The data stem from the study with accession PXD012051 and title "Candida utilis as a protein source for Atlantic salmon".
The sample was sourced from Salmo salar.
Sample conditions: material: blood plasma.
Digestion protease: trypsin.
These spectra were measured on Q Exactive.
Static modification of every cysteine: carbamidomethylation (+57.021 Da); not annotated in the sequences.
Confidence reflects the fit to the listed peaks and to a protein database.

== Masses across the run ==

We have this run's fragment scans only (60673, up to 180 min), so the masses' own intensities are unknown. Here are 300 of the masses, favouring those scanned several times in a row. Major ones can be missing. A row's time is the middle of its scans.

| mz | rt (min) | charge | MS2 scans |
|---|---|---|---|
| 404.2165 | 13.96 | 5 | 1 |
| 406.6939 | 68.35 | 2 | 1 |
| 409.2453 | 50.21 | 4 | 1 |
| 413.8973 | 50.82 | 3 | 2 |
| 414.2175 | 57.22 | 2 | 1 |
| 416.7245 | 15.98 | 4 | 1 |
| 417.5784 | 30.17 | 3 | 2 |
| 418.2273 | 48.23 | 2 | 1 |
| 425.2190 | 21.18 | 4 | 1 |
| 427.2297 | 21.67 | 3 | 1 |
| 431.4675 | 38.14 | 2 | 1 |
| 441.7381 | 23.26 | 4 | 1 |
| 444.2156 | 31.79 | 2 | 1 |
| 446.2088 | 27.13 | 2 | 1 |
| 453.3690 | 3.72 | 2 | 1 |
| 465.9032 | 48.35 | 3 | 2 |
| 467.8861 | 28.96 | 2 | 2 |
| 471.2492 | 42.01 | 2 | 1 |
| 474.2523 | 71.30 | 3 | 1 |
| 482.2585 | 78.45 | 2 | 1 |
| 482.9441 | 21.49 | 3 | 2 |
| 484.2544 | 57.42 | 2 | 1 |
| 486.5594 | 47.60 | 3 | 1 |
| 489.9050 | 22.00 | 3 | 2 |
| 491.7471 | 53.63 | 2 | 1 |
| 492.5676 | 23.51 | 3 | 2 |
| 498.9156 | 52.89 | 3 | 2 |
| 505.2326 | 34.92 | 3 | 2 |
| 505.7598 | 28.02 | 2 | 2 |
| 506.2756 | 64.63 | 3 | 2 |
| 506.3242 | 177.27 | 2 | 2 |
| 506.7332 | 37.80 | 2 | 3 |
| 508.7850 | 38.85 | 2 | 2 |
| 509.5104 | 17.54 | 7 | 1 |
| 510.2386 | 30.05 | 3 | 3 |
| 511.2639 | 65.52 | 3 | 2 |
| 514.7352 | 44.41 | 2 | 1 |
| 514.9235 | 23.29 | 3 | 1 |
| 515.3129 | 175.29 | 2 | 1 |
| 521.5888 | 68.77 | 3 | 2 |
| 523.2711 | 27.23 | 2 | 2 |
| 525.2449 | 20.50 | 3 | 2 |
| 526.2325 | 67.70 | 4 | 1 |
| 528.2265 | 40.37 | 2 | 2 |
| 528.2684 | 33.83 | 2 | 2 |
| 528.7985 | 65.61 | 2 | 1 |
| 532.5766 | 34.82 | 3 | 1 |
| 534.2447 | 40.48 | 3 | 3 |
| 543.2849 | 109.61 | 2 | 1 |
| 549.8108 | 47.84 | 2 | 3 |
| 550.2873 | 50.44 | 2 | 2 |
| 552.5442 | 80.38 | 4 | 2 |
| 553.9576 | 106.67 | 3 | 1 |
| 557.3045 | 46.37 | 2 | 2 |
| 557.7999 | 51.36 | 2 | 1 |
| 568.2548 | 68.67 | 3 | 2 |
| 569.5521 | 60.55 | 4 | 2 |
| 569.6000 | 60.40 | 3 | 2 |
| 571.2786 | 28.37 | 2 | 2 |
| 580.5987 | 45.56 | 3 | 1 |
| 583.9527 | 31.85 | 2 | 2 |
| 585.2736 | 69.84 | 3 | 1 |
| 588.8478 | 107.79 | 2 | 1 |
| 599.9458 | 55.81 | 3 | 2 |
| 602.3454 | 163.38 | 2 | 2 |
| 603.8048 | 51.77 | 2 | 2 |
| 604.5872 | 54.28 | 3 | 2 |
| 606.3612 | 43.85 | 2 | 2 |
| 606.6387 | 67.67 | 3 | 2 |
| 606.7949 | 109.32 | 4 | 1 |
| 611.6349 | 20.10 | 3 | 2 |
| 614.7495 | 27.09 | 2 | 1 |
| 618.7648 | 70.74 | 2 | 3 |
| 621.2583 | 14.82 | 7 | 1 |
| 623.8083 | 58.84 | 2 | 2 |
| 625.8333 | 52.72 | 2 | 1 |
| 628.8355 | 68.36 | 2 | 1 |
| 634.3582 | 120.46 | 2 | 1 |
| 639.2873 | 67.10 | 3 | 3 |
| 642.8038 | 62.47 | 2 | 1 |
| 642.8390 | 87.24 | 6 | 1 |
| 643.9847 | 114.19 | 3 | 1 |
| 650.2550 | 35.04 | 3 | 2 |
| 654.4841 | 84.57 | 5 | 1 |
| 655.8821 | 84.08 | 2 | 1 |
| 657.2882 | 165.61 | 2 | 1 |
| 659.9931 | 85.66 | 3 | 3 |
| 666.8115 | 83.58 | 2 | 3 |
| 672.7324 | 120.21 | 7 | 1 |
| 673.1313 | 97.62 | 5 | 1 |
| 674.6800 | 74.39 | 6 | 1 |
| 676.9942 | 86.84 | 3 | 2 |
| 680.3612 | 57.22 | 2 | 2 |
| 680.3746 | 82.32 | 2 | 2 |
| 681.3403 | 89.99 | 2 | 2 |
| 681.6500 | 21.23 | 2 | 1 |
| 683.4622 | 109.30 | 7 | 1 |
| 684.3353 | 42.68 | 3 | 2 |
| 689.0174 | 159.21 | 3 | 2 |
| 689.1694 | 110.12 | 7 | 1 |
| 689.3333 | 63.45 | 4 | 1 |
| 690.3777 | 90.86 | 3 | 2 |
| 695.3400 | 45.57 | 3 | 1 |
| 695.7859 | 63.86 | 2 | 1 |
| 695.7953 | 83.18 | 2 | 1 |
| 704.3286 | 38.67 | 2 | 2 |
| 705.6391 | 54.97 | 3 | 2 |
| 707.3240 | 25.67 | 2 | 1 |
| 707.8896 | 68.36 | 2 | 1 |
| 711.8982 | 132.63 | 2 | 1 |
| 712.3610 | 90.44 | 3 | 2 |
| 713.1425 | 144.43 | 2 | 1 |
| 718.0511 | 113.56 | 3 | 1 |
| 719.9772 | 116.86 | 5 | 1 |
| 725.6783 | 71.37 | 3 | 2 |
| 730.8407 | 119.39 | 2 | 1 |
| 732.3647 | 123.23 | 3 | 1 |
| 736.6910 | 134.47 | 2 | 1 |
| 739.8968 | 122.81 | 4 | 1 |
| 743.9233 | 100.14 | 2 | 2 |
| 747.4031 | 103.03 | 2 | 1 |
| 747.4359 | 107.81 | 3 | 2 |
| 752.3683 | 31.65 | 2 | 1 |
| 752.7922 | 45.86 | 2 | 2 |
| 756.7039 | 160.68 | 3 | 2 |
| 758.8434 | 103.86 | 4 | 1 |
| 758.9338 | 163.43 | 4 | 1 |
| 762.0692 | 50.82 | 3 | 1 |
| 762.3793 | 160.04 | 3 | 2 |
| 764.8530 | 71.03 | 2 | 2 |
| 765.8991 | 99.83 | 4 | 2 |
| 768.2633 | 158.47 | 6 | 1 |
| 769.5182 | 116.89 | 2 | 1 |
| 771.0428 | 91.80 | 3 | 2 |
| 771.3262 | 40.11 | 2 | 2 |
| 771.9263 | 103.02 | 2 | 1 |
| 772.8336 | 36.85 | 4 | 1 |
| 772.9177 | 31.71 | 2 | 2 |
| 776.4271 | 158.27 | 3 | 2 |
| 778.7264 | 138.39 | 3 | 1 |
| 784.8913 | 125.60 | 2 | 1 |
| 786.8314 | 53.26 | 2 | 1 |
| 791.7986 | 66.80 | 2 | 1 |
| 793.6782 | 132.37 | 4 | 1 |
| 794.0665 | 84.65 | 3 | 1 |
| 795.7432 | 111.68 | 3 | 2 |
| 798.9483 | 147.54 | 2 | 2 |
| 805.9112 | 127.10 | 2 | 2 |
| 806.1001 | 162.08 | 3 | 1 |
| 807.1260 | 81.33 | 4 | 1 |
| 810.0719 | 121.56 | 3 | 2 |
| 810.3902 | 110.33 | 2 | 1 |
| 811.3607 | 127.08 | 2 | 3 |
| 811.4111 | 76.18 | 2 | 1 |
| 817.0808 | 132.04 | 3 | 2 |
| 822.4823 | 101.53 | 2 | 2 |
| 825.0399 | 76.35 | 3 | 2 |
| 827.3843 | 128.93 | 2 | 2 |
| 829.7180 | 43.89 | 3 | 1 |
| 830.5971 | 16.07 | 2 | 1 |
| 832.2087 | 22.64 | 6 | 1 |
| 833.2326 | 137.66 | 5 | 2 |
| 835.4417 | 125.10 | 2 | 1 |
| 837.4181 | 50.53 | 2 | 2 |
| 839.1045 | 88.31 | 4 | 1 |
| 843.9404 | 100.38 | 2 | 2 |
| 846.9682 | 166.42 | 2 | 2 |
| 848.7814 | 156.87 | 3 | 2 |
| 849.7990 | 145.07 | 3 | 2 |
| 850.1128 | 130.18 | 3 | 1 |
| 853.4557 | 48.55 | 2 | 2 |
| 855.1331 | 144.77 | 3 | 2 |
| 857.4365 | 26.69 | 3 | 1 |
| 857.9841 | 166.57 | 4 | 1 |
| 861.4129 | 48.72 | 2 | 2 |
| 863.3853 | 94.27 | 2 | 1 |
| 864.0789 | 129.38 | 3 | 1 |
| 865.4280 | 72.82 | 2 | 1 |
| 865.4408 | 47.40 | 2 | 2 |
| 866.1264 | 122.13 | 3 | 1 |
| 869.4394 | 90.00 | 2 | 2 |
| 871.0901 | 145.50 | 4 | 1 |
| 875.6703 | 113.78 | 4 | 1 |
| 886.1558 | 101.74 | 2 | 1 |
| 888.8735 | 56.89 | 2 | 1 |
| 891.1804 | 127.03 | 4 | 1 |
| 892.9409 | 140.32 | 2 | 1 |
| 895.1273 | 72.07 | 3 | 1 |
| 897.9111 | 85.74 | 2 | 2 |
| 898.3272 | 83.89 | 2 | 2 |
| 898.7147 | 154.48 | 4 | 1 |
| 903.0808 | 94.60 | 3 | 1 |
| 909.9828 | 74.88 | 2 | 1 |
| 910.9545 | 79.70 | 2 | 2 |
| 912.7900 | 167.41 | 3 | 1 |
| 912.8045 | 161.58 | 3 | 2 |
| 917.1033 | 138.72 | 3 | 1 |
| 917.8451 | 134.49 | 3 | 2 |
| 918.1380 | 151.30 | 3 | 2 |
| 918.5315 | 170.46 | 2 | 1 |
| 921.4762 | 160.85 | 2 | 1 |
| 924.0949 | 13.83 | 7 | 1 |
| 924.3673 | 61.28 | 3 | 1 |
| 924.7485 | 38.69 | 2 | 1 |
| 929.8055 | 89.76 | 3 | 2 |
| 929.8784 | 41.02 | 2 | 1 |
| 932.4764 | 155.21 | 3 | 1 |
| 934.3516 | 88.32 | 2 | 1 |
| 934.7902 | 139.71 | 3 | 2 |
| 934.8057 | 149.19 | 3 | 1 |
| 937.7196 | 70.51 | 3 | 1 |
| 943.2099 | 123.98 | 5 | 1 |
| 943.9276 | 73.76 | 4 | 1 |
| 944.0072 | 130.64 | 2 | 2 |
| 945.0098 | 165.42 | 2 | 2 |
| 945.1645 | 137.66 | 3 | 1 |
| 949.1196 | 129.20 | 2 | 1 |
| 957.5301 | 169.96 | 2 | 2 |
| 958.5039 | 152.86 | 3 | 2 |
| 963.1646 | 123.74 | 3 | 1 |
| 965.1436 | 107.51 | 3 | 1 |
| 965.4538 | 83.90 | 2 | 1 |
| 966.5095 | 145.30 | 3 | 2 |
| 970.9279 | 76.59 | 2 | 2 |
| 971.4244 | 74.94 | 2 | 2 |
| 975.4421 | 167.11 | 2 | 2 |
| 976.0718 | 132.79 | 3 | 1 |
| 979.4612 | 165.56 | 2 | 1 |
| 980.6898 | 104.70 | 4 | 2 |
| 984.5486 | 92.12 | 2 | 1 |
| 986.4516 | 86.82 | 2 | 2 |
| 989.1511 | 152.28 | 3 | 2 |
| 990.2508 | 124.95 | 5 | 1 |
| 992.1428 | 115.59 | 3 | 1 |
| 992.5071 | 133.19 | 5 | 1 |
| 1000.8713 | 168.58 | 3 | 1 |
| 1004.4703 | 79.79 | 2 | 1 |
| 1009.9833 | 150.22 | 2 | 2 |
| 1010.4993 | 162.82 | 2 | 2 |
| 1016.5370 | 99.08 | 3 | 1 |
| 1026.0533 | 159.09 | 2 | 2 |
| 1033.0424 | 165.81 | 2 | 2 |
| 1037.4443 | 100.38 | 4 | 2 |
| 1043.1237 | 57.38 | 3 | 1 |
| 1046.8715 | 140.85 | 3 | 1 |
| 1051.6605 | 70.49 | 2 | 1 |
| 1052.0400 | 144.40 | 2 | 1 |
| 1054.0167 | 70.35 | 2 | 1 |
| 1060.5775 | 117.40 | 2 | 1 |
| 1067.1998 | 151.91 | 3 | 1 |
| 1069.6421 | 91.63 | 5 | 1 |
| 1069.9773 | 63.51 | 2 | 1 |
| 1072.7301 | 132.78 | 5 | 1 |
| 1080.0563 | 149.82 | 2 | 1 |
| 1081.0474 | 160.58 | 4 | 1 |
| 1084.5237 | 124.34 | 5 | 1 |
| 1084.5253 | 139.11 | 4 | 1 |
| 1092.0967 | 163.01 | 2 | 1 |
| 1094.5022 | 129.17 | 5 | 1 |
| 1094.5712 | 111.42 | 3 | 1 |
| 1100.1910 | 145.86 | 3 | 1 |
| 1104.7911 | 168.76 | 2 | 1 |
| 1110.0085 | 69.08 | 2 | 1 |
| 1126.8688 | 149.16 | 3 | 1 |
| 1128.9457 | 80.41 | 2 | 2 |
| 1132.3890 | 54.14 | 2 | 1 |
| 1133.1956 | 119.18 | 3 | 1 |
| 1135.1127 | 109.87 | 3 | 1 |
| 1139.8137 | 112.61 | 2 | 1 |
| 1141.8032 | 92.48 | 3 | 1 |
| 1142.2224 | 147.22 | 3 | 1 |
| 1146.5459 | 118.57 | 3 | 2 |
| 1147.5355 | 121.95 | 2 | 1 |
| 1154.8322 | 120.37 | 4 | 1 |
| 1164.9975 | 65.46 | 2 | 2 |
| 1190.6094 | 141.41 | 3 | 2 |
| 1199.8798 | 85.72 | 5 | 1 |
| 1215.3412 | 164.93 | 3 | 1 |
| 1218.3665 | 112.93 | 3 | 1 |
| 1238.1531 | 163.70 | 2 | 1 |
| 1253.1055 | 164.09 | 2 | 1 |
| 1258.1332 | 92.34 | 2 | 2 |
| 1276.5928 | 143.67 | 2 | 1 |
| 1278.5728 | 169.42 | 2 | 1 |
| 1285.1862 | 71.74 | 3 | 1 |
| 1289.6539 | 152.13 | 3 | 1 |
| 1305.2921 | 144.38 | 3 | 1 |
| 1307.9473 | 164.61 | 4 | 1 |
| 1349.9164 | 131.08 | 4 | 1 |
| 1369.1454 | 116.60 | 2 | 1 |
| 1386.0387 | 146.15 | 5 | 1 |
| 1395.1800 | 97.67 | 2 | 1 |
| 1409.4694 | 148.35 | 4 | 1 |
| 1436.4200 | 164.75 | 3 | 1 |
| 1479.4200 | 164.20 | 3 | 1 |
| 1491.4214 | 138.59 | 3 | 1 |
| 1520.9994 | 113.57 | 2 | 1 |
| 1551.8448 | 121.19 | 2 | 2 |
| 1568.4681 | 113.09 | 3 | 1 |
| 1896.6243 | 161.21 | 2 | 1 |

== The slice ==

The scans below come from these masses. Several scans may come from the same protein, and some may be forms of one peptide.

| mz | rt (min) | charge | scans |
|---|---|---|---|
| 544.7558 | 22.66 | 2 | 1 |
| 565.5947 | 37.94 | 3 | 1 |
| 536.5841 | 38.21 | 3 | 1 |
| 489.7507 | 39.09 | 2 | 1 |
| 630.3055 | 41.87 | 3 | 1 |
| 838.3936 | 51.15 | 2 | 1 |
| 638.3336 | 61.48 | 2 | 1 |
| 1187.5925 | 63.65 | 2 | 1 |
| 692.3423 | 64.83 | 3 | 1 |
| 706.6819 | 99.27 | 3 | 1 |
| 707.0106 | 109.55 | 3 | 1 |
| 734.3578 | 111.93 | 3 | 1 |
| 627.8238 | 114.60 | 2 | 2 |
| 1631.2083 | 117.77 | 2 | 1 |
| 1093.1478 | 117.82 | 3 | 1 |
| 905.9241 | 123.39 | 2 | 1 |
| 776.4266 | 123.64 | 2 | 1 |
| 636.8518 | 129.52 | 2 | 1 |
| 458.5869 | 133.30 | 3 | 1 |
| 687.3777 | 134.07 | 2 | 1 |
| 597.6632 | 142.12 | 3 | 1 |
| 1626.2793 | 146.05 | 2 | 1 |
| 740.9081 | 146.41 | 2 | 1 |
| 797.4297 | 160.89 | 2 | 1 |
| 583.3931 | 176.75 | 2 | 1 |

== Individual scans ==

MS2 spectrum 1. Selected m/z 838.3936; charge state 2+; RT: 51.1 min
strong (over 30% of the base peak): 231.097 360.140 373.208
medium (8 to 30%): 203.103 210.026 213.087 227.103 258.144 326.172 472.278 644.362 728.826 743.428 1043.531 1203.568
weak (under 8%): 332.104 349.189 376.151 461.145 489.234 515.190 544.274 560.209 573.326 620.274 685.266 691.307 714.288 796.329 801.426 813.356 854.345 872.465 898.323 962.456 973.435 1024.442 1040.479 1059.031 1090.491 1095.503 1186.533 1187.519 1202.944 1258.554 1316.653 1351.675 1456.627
Candidate: TEELCGNEVATVPEK (prob. 0.99)
Peak annotations:
- a2, 203.103
- b2-H2O, 213.087
- int(PE), 227.103
- b2, 231.097
- y2-H2O, 258.144
- int(VPE), 326.172
- int(CGN), 332.104
- b3, 360.140
- y3, 373.208
- int(CGNE), 461.145
- y4, 472.278
- y5, 573.326
- y6, 644.362
- y7, 743.428
- y8, 872.465
- y10, 1043.531
- y11-NH3, 1186.533
- y11, 1203.568
- y12, 1316.653

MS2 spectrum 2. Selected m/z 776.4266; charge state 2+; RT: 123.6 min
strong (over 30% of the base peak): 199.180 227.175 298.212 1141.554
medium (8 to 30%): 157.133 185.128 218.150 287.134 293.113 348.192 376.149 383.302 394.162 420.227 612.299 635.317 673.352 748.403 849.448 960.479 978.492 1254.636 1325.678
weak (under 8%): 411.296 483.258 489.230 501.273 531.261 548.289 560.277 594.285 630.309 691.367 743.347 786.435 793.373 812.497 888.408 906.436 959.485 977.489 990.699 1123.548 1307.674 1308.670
Candidate: LLALYETISQAMKA (prob. 0.99)
Peak annotations:
- int(LA-CO), 157.133
- int(LA), 185.128
- a2, 199.180
- y2, 218.150
- b2, 227.175
- int(SQA), 287.134
- int(YE), 293.113
- b3, 298.212
- int(ALY), 348.192
- int(YET-H2O), 376.149
- a4, 383.302
- int(YET), 394.162
- b4, 411.296
- y4, 420.227
- y5-NH3, 531.261
- y5, 548.289
- y6, 635.317
- y7, 748.403
- b7-H2O, 786.435
- y8, 849.448
- y9-H2O, 960.479
- y9, 978.492
- y10-H2O, 1123.548
- y10, 1141.554
- y11, 1254.636
- y12-H2O, 1307.674
- y12-H2O 13C, 1308.670
- y12, 1325.678

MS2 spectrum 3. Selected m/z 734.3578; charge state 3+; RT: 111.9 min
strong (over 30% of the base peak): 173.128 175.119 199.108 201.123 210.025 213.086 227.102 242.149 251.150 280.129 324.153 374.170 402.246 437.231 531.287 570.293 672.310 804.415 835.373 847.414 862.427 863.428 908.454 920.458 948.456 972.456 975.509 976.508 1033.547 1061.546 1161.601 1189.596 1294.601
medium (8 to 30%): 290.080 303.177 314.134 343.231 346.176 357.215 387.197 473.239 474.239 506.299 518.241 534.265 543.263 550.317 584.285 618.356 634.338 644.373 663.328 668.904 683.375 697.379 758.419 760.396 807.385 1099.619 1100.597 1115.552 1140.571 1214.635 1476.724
Candidate: LHWLFESSNICELYLM[+15.9949]K via the M+2 peak (prob. 0.70) / LHWLFESSN[+0.9840]ICELYLM[+15.9949]K via the M+1 peak (prob. 0.15) / something else (prob. 0.15)
Deamidation and a 13C precursor both add about 1 Da.
Peak annotations (top candidate):
- b2, 251.150
- y3-CH4SO, 343.231
- b3, 437.231
- y4-CH4SO, 506.299
- y8-H2O²⁺, 534.265
- y8²⁺, 543.263
- b4, 550.317
- y4, 570.293
- y5, 683.375
- b5, 697.379
- y7-CH4SO, 908.454
- y7, 972.456

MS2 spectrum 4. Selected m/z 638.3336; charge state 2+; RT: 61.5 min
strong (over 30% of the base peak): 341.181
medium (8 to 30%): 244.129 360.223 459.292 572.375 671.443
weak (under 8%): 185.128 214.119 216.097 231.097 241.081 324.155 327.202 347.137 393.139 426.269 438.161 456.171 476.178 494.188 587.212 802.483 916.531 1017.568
Candidate: EETNMVIVNVK (prob. 0.99)
Peak annotations:
- a2, 231.097
- b2-H2O, 241.081
- int(IVN), 327.202
- int(TNM), 347.137
- y3, 360.223
- int(VIVN), 426.269
- b4-H2O, 456.171
- y4, 459.292
- int(ETNM), 476.178
- y5, 572.375
- b5-H2O, 587.212
- y6, 671.443
- y7, 802.483
- y8, 916.531
- y9, 1017.568

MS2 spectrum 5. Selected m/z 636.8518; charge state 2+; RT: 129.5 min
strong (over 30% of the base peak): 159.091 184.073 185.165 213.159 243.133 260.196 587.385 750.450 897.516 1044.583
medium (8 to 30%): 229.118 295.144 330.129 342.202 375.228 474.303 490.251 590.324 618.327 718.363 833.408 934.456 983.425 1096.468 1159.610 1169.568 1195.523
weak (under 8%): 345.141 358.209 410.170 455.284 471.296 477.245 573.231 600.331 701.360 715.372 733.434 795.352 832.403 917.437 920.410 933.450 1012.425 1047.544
Candidate: LDFFYLVISR (prob. 0.99)
Peak annotations:
- b2, 229.118
- y3-NH3, 358.209
- int(DFF), 410.170
- y4, 474.303
- int(DFFY), 573.231
- y5, 587.385
- y6, 750.450
- y7, 897.516
- y8, 1044.583
- y9, 1159.610

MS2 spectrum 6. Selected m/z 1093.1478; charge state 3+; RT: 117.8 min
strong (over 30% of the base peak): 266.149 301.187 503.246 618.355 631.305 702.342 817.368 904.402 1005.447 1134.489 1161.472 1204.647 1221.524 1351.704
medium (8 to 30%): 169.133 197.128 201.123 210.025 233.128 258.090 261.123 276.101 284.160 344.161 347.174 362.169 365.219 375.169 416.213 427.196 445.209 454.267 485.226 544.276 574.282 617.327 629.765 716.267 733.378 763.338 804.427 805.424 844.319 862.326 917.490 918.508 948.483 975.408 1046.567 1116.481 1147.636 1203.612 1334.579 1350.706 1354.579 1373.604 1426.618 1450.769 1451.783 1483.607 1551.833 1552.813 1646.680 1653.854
Candidate: GSMVQDDEIDAPVSVAYM[+15.9949]MSETSDAGASDGPK via the M+1 peak (prob. 0.50) / GSMVQDDEIDAPVSVAYMM[+15.9949]SETSDAGASDGPK via the M+1 peak (prob. 0.35) / GSMVQDDEIDAP[+15.9949]VSVAYMMSETSDAGASDGPK via the M+1 peak (prob. 0.05)
Same sequence; the site is what is uncertain.
Peak annotations (top candidate):
- int(PV-CO), 169.133
- int(PV), 197.128
- b3-H2O, 258.090
- b3, 276.101
- y3-NH3, 284.160
- y3, 301.187
- a4, 347.174
- b4, 375.169
- y4, 416.213
- int(PVSVA), 454.267
- y5, 503.246
- y6, 574.282
- int(PVSVAY), 617.327
- y7, 631.305
- y8, 702.342
- y9, 817.368
- b8-H2O, 844.319
- b8, 862.326
- y10, 904.402
- b9, 975.408
- y11, 1005.447
- y12-H2O, 1116.481
- y12, 1134.489
- b11, 1161.472
- y13, 1221.524
- b14-H2O, 1426.618

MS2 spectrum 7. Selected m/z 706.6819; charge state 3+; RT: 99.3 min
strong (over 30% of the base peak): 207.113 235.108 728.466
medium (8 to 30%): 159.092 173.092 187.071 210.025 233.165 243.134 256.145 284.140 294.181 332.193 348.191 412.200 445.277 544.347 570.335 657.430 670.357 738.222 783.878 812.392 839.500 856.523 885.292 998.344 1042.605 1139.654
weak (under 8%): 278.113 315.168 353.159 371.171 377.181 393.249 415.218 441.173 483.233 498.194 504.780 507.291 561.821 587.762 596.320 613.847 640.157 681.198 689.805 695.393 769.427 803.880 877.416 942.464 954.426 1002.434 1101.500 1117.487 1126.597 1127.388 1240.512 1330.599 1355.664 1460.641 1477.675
Candidate: SFLFGPNNDKNDVYNVFK (prob. 0.99)
Peak annotations:
- a2, 207.113
- b2, 235.108
- y2, 294.181
- b3, 348.191
- int(VYN), 377.181
- y3, 393.249
- int(PNND), 441.173
- y4, 507.291
- y5, 670.357
- y6, 769.427
- y13²⁺, 783.878
- y14-NH3²⁺, 803.880
- y14²⁺, 812.392
- b8, 877.416
- y16²⁺, 942.464
- y9, 1126.597
- y11, 1355.664
Further peaks fit a co-eluting peptide: GESPWQALVLNAK (2+, m/z 706.88): b2 187.071, y3 332.193, y4 445.277, y5 544.347, y6 657.430, y7 728.466, y8 856.523, y9 1042.605, y10 1139.654

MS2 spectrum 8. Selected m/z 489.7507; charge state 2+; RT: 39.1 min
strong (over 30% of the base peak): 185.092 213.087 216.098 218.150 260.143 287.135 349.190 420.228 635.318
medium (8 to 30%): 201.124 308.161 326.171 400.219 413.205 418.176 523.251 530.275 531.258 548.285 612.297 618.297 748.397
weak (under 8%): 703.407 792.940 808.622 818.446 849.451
Relative to scan 2, this peptide measures about 573.35 Da lighter. Recurring here: that scan's y2, y4, y5, y6, y7 and y8.
Candidate: ETISQAMKA (prob. 0.99)
Peak annotations:
- y2-NH3, 201.124
- b2-H2O, 213.087
- int(SQ), 216.098
- y2, 218.150
- int(MK), 260.143
- int(SQA), 287.135
- b3-H2O, 326.171
- y3, 349.190
- int(ISQA), 400.219
- b4-H2O, 413.205
- int(SQAM), 418.176
- y4, 420.228
- y5-NH3, 531.258
- y5, 548.285
- b6-H2O, 612.297
- y6-NH3, 618.297
- y6, 635.318
- y7, 748.397
- y8, 849.451

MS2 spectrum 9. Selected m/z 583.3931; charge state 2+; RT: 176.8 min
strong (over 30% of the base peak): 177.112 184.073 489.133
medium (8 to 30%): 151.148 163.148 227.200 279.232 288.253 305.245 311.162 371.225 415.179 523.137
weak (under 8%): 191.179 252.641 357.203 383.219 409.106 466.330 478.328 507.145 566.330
Candidate: unidentified

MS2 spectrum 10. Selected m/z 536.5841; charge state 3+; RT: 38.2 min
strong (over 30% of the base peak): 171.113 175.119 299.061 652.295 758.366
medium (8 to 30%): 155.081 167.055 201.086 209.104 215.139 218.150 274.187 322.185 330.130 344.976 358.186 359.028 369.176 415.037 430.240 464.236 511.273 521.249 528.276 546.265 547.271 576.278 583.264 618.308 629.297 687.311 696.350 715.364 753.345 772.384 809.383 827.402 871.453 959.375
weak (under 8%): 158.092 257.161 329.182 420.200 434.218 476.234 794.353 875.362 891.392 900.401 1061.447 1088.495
Candidate: EDFKGQMGPAAEEAK (prob. 0.99)
Peak annotations:
- y2, 218.150
- y3-H2O, 329.182
- y7²⁺, 358.186
- y4, 476.234
- y5, 547.271
- y6, 618.308
- b6-H2O, 687.311
- y7, 715.364
- y8, 772.384
- b8-H2O, 875.362
- y11, 1088.495

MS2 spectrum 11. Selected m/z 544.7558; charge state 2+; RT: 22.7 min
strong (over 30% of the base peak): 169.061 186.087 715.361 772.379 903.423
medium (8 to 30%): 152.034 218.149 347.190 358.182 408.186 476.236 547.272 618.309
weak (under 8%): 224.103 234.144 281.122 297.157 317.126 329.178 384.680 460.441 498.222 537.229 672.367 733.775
Compared with scan 10, the neutral mass is about 519.23 Da lighter. The peaks in common include scan 10's y2, y4, y5, y6, y7, y7²⁺ and y8.
Candidate: GQMGPAAEEAK (prob. 0.99)
Peak annotations:
- b2-NH3, 169.061
- b2, 186.087
- y2, 218.149
- int(GPAA), 297.157
- b3, 317.126
- y3-H2O, 329.178
- y3, 347.190
- y7²⁺, 358.182
- y4, 476.236
- y5, 547.272
- y6, 618.309
- y7, 715.361
- y8, 772.379
- y9, 903.423

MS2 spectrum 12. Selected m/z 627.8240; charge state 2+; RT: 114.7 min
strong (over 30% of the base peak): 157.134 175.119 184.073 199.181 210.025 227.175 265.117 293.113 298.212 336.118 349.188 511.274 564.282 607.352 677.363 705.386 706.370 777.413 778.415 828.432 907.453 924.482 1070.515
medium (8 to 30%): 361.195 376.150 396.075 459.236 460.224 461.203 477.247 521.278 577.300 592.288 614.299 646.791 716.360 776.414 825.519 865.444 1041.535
Candidate: ALYETISQAMK (prob. 0.99)
Peak annotations:
- a2, 157.134
- y3, 349.188
- y4-H2O, 459.236
- y4-NH3, 460.224
- y4, 477.247
- y5, 564.282
- y6, 677.363
- y7, 778.415
- y8, 907.453
- y9, 1070.515

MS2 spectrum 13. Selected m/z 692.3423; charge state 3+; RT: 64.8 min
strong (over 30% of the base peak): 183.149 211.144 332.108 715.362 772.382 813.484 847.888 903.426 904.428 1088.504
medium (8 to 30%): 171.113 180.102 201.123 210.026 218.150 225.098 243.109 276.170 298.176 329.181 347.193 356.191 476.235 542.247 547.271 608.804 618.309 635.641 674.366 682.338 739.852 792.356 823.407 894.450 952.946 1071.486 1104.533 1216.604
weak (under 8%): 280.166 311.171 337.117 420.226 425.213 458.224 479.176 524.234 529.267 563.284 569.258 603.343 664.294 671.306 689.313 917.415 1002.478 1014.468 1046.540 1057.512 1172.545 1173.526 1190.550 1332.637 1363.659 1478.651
Relative to scan 10, this peptide measures about 467.27 Da heavier. The peaks in common include that scan's y2, y4, y5, y6, y7, y8 and y11.
Candidate: VAPLSEDFKGQMGPAAEEAK (prob. 0.99)
Peak annotations:
- b2, 171.113
- int(PL-CO), 183.149
- y2-NH3, 201.123
- int(PL), 211.144
- y2, 218.150
- int(FK), 276.170
- int(PLS-H2O), 280.166
- int(PLS), 298.176
- y3-H2O, 329.181
- int(SED), 332.108
- y3, 347.193
- y4-H2O, 458.224
- y4, 476.235
- int(SEDF), 479.176
- y5-H2O, 529.267
- int(PLSED), 542.247
- y5, 547.271
- int(PAAEEA), 569.258
- y12²⁺, 608.804
- y6, 618.309
- y18³⁺, 635.641
- y13²⁺, 682.338
- int(PLSEDF), 689.313
- y7, 715.362
- y14²⁺, 739.852
- y8, 772.382
- y16²⁺, 847.888
- y9, 903.426
- y17²⁺, 904.428
- y11-NH3, 1071.486
- y11, 1088.504
- y12, 1216.604
- y13, 1363.659

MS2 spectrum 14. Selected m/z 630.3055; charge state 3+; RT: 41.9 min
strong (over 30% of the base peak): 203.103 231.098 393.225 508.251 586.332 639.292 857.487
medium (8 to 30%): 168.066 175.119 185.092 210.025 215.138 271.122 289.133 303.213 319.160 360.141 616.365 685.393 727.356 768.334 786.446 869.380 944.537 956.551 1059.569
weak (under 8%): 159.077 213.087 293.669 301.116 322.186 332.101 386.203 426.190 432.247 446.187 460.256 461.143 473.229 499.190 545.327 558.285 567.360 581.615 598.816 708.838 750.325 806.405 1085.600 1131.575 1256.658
Relative to scan 1, this peptide measures about 213.12 Da heavier. Shared peaks include that scan's b2 and b3. Shifted by that mass: that scan's y3 to 586.332 (y5 here), y4 to 685.393 (y6 here), y5 to 786.446 (y7 here), y6 to 857.487 (y8 here), y7 to 956.551 (y9 here).
Candidate: TEELCGNEVATVPEKGR (prob. 0.99)
Peak annotations:
- y1, 175.119
- a2, 203.103
- b2-H2O, 213.087
- b2, 231.098
- y5²⁺, 293.669
- int(GNE), 301.116
- int(CGN), 332.101
- b3, 360.141
- int(CGNE), 461.143
- b4, 473.229
- y5, 586.332
- y6, 685.393
- y13²⁺, 708.838
- y7, 786.446
- y8, 857.487
- y9, 956.551
- y10, 1085.600
- y12, 1256.658

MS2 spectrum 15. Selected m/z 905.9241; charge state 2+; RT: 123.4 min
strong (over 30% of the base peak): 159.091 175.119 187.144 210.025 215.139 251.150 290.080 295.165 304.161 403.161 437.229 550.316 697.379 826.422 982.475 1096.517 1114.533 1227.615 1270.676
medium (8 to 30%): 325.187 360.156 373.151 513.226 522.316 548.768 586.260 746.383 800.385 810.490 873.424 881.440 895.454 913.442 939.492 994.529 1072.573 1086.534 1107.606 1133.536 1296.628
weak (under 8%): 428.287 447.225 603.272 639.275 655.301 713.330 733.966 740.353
Candidate: LHWLFESSNICELY (prob. 0.99)
Peak annotations:
- immonium W, 159.091
- b2, 251.150
- int(CE), 290.080
- y2, 295.165
- int(ICE), 403.161
- b3, 437.229
- a4, 522.316
- b9-H2O²⁺, 548.768
- b4, 550.316
- b5, 697.379
- b6, 826.422
- b8-H2O, 982.475
- a9, 1086.534
- b9-H2O, 1096.517
- b9, 1114.533
- b10, 1227.615

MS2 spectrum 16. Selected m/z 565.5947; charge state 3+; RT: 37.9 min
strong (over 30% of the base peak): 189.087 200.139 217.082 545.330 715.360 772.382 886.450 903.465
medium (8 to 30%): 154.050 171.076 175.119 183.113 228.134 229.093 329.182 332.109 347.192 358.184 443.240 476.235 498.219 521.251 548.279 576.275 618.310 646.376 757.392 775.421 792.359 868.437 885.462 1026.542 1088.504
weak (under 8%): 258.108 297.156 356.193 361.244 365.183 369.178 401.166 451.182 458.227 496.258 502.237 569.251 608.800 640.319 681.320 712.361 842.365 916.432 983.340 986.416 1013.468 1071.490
Relative to scan 10, the neutral mass is about 87.03 Da heavier. Recurring here: that scan's y4, y6, y7, y7²⁺, y8 and y11.
Candidate: SEDFKGQMGPAAEEAK (prob. 0.99)
Peak annotations:
- a2, 189.087
- y2-H2O, 200.139
- b2, 217.082
- int(GPAA), 297.156
- y3-H2O, 329.182
- b3, 332.109
- y3, 347.192
- y7²⁺, 358.184
- int(PAAE), 369.178
- int(AAEE), 401.166
- y4-H2O, 458.227
- y4, 476.235
- int(PAAEE), 498.219
- y12²⁺, 608.800
- y6, 618.310
- y7, 715.360
- y8, 772.382
- b7, 792.359
- y10-H2O, 1013.468
- y11, 1088.504

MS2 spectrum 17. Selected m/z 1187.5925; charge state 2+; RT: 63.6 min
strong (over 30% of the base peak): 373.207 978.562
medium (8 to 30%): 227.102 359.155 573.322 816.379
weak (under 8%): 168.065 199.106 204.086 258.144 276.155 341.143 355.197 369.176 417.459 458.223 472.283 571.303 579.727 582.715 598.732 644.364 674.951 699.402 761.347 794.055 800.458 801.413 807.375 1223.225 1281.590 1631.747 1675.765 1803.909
Compared with scan 1, the neutral mass is about 698.40 Da heavier. Shared peaks include scan 1's y3, y4, y5 and y6.
Candidate: VSAEALKTEELCGNEVATVPEK (prob. 0.99)
Peak annotations:
- int(PE-CO), 199.106
- int(PE), 227.102
- b3, 258.144
- y2, 276.155
- y3-H2O, 355.197
- int(SAEA), 359.155
- b4-H2O, 369.176
- y3, 373.207
- b5, 458.223
- y4, 472.283
- b6, 571.303
- y5, 573.322
- y6, 644.364
- b7, 699.402
- b8, 800.458
- b15-H2O²⁺, 807.375
- b15²⁺, 816.379
- b15, 1631.747
- y15, 1675.765
- y16, 1803.909

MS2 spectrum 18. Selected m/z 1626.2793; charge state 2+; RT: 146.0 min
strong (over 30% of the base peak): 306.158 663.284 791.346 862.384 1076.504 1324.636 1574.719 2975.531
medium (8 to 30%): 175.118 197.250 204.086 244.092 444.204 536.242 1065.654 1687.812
Candidate: AAVSDQLDNTYTTALLSYTFTLAQNQDMR (prob. 0.90)
Peak annotations:
- y1, 175.118
- int(DQ), 244.092
- y2, 306.158
- b5, 444.204
- y5, 663.284
- y6, 791.346
- y7, 862.384
- y9, 1076.504
- y11, 1324.636
- y13, 1574.719
- y14, 1687.812

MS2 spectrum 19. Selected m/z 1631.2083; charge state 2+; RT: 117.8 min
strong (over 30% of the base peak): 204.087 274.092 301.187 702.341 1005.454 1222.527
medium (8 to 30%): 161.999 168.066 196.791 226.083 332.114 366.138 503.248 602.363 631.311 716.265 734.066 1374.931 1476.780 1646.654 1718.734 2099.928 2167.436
Candidate: GSMVQDDEIDAPVSVAYMMSETSDAGASDGPK via the M+1 peak (prob. 0.60) / something else (prob. 0.40)
Peak annotations:
- y3, 301.187
- y5, 503.248
- y7, 631.311
- y8, 702.341
- b7-NH3, 716.265
- y11, 1005.454
- y16, 1646.654
- y21, 2099.928

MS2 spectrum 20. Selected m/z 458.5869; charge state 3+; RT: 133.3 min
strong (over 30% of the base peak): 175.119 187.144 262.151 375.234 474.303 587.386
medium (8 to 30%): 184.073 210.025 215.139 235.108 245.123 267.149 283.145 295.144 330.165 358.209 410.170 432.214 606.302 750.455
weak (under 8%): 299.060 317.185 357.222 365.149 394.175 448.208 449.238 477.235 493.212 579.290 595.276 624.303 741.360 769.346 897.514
Against scan 5, this peptide measures about 101.05 Da heavier. The peaks in common include scan 5's y4, y5, y6 and y7. Shifted by that mass: scan 5's b2 to 330.165 (b3 here).
Candidate: TLDFFYLVISR (prob. 0.99)
Peak annotations:
- y1, 175.119
- a2, 187.144
- b2, 215.139
- y2-NH3, 245.123
- y2, 262.151
- int(FF-CO), 267.149
- int(FF), 295.144
- b3, 330.165
- y3-H2O, 357.222
- y3-NH3, 358.209
- y3, 375.234
- int(DFF), 410.170
- a4, 449.238
- y4, 474.303
- b4, 477.235
- y5, 587.386
- b5, 624.303
- y6, 750.455
- y7, 897.514

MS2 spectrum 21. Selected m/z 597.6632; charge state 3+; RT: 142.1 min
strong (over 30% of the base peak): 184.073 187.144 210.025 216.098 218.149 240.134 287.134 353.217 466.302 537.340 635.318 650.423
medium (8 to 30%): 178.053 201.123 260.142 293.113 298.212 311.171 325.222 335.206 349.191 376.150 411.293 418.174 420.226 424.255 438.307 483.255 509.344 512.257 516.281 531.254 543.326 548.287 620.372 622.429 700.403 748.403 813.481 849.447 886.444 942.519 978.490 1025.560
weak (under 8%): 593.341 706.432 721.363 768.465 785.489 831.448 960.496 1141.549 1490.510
Relative to scan 2, this peptide measures about 239.13 Da heavier. The peaks in common include that scan's y2, y4, y5, y6, y7, y8, y9 and y10. Shifted by that mass: that scan's b2 to 466.302 (b4 here), b3 to 537.340 (b5 here), b4 to 650.423 (b6 here).
Candidate: [-17.0265]-QKLLALYETISQAMKA (prob. 0.99)
Peak annotations:
- y2-NH3, 201.123
- int(SQ), 216.098
- y2, 218.149
- b2, 240.134
- int(MK), 260.142
- int(SQA), 287.134
- int(YE), 293.113
- int(LLA), 298.212
- a3, 325.222
- b3-H2O, 335.206
- y3, 349.191
- b3, 353.217
- int(LLAL), 411.293
- int(SQAM), 418.174
- y4, 420.226
- a4, 438.307
- b4, 466.302
- a5, 509.344
- y5-NH3, 531.254
- b5, 537.340
- y5, 548.287
- a6, 622.429
- y6, 635.318
- b6, 650.423
- y7, 748.403
- a7, 785.489
- b7, 813.481
- y8-H2O, 831.448
- y8, 849.447
- b8, 942.519
- y9, 978.490
- b9-H2O, 1025.560
- y10, 1141.549

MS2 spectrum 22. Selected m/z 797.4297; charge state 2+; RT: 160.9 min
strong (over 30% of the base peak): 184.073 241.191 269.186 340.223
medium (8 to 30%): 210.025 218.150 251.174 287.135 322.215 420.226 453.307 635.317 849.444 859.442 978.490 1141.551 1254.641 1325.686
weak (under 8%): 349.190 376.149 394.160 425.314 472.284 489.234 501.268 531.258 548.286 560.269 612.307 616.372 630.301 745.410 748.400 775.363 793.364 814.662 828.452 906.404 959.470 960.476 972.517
Against scan 2, the neutral mass is about 42.01 Da heavier. The peaks in common include scan 2's y5, y6, y7, y8, y9, y10, y11 and y12. Moved by the same mass: scan 2's b2 to 269.186, b3 to 340.223, b4 to 453.307.
Candidate: [+42.0106]-LLALYETISQAMKA (prob. 0.85) / something else (prob. 0.15)
Peak annotations:
- y2, 218.150
- a2, 241.191
- b2-H2O, 251.174
- b2, 269.186
- int(SQA), 287.135
- b3-H2O, 322.215
- b3, 340.223
- y3, 349.190
- int(YET-H2O), 376.149
- int(YET), 394.160
- y4, 420.226
- a4, 425.314
- b4, 453.307
- y5-NH3, 531.258
- y5, 548.286
- b5, 616.372
- y6, 635.317
- b6, 745.410
- y7, 748.400
- b7-H2O, 828.452
- y8, 849.444
- y9-H2O, 960.476
- y9, 978.490
- y10, 1141.551
- y11, 1254.641
- y12, 1325.686

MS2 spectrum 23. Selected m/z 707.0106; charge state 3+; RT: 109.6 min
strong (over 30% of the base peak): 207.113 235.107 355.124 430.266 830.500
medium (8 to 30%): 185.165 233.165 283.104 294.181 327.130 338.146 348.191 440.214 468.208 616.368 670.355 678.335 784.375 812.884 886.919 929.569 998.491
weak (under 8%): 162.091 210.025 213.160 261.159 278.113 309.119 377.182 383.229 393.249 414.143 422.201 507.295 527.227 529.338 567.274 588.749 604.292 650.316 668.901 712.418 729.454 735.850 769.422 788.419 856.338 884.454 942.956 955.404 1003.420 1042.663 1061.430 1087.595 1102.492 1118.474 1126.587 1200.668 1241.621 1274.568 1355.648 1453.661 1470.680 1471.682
Against scan 7, this peptide measures about 0.99 Da heavier. Recurring here: that scan's b3, y2, y3, y4, y5, y6, y9 and y11. Shifted by that mass, divided by the ion's charge: scan 7's y13²⁺ to 784.375, y14²⁺ to 812.884, y16²⁺ to 942.956.
Candidate: SFLFGPN[+0.9840]NDKNDVYNVFK (prob. 0.95)
Peak annotations:
- a2, 207.113
- int(FL-CO), 233.165
- b2, 235.107
- int(FL), 261.159
- int(YN), 278.113
- y2, 294.181
- int(PN[+0.9840]N), 327.130
- b3, 348.191
- int(VYN), 377.182
- y3, 393.249
- y4, 507.295
- y5, 670.355
- y11²⁺, 678.335
- y12²⁺, 735.850
- y6, 769.422
- y13²⁺, 784.375
- y14²⁺, 812.884
- y7, 884.454
- y16²⁺, 942.956
- y8, 998.491
- y9, 1126.587
- y10, 1241.621
- y11, 1355.648
- y12-NH3, 1453.661
- y12, 1470.680
- y12 13C, 1471.682

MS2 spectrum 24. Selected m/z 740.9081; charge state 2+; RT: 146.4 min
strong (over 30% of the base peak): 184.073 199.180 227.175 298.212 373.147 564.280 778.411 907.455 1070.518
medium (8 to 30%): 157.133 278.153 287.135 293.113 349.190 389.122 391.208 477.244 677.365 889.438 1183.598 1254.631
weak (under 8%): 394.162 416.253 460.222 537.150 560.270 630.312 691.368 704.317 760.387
Relative to scan 2, this peptide measures about 71.04 Da lighter. Recurring here: that scan's b2 and b3. Moved by the same mass: scan 2's y4 to 349.190 (y3 here), y5 to 477.244 (y4 here), y6 to 564.280 (y5 here), y7 to 677.365 (y6 here), y8 to 778.411 (y7 here).
Candidate: LLALYETISQAMK (prob. 0.99)
Peak annotations:
- a2, 199.180
- b2, 227.175
- y2, 278.153
- int(SQA), 287.135
- int(YE), 293.113
- b3, 298.212
- y3, 349.190
- int(YET), 394.162
- y4-NH3, 460.222
- y4, 477.244
- y5, 564.280
- y6, 677.365
- y7, 778.411
- y8-H2O, 889.438
- y8, 907.455
- y9, 1070.518
- y10, 1183.598
- y11, 1254.631

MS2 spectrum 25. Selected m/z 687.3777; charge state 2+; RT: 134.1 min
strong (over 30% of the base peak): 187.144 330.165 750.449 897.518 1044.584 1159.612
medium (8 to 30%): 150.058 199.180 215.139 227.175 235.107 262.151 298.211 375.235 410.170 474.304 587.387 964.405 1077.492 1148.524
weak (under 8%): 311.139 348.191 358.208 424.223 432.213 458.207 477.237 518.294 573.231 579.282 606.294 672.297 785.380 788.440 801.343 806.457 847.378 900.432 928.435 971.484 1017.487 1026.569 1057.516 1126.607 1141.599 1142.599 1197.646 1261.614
Same neutral mass as scan 20, at another charge. Recurring here: that scan's b3, b4, y2, y3, y4, y5, y6 and y7.
Candidate: TLDFFYLVISR (prob. 0.99)
Peak annotations:
- a2, 187.144
- b2, 215.139
- y2, 262.151
- int(FY), 311.139
- b3, 330.165
- y3-NH3, 358.208
- y3, 375.235
- int(DFF), 410.170
- int(FYL), 424.223
- int(FFY), 458.207
- y4, 474.304
- b4, 477.237
- int(DFFY), 573.231
- y5, 587.387
- b5-H2O, 606.294
- y6, 750.449
- y7, 897.518
- y8-H2O, 1026.569
- y8, 1044.584
- y9-H2O, 1141.599
- y9-H2O 13C, 1142.599
- y9, 1159.612

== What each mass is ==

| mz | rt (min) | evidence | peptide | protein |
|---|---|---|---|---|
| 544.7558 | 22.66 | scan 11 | GQMGPAAEEAK | Apolipoprotein A-I isoform X1 (A0A1S3NQ06) |
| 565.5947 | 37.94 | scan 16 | SEDFKGQMGPAAEEAK | Apolipoprotein A-I isoform X1 (A0A1S3NQ06) |
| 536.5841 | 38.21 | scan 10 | EDFKGQMGPAAEEAK | Apolipoprotein A-I isoform X1 (A0A1S3NQ06) |
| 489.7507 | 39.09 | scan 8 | ETISQAMKA | Apolipoprotein A-I isoform X1 (A0A1S3NQ06) |
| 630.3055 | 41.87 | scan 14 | TEELCGNEVATVPEKGR | Alpha-2-macroglobulin (A0ABM3DLD8) |
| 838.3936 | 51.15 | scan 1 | TEELCGNEVATVPEK | Alpha-2-macroglobulin (A0ABM3DLD8) |
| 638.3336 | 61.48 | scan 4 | EETNMVIVNVK | Alpha-2-macroglobulin (A0ABM3DLD8) |
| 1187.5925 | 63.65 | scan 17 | VSAEALKTEELCGNEVATVPEK | Alpha-2-macroglobulin (A0ABM3DLD8) |
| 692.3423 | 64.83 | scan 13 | VAPLSEDFKGQMGPAAEEAK | Apolipoprotein A-I isoform X1 (A0A1S3NQ06) |
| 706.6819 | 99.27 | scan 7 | SFLFGPNNDKNDVYNVFK | Alpha-2-macroglobulin (A0ABM3DLD8) |
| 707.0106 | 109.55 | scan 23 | SFLFGPN[+0.9840]NDKNDVYNVFK | Alpha-2-macroglobulin (A0ABM3DLD8) |
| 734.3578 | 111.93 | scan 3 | LHWLFESSNICELYLM[+15.9949]K via the M+2 peak (uncertain) | Alpha-2-macroglobulin (A0ABM3DLD8) |
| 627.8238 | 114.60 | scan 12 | ALYETISQAMK | Apolipoprotein A-I isoform X1 (A0A1S3NQ06) |
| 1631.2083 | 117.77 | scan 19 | GSMVQDDEIDAPVSVAYMMSETSDAGASDGPK via the M+1 peak (uncertain) | Alpha-2-macroglobulin (A0ABM3DLD8), if the peptide is right |
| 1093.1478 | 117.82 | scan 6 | GSMVQDDEIDAPVSVAYM[+15.9949]MSETSDAGASDGPK via the M+1 peak (site uncertain) | Alpha-2-macroglobulin (A0ABM3DLD8) |
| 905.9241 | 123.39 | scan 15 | LHWLFESSNICELY | Alpha-2-macroglobulin (A0ABM3DLD8) |
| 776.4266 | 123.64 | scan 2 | LLALYETISQAMKA | Apolipoprotein A-I isoform X1 (A0A1S3NQ06) |
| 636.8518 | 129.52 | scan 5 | LDFFYLVISR | Alpha-2-macroglobulin (A0ABM3DLD8) |
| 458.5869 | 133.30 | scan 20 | TLDFFYLVISR | Alpha-2-macroglobulin (A0ABM3DLD8) |
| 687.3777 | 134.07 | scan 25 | TLDFFYLVISR | Alpha-2-macroglobulin (A0ABM3DLD8) |
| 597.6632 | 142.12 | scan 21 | [-17.0265]-QKLLALYETISQAMKA | Apolipoprotein A-I isoform X1 (A0A1S3NQ06) |
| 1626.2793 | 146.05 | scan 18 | AAVSDQLDNTYTTALLSYTFTLAQNQDMR | Alpha-2-macroglobulin (A0ABM3DLD8) |
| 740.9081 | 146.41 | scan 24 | LLALYETISQAMK | Apolipoprotein A-I isoform X1 (A0A1S3NQ06) |
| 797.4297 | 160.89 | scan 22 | [+42.0106]-LLALYETISQAMKA | Apolipoprotein A-I isoform X1 (A0A1S3NQ06) |
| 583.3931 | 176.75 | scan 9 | unknown | - |

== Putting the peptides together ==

- Scans 1, 3, 4, 5, 6, 7, 14, 15, 17, 18, 20, 23 and 25: 11 peptides of Alpha-2-macroglobulin (LOC106580937, A0ABM3DLD8). These scans cover residues 274-290, 493-503, 681-698, 725-756, 899-922, 1155-1183 and 1381-1391 of its 1519 residues. Scan 19 may belong here too.
- Scans 2, 8, 10, 11, 12, 13, 16, 21, 22 and 24: 9 peptides of Apolipoprotein A-I isoform X1 (LOC100136573, A0A1S3NQ06). These scans cover residues 227-262 of its 262 residues.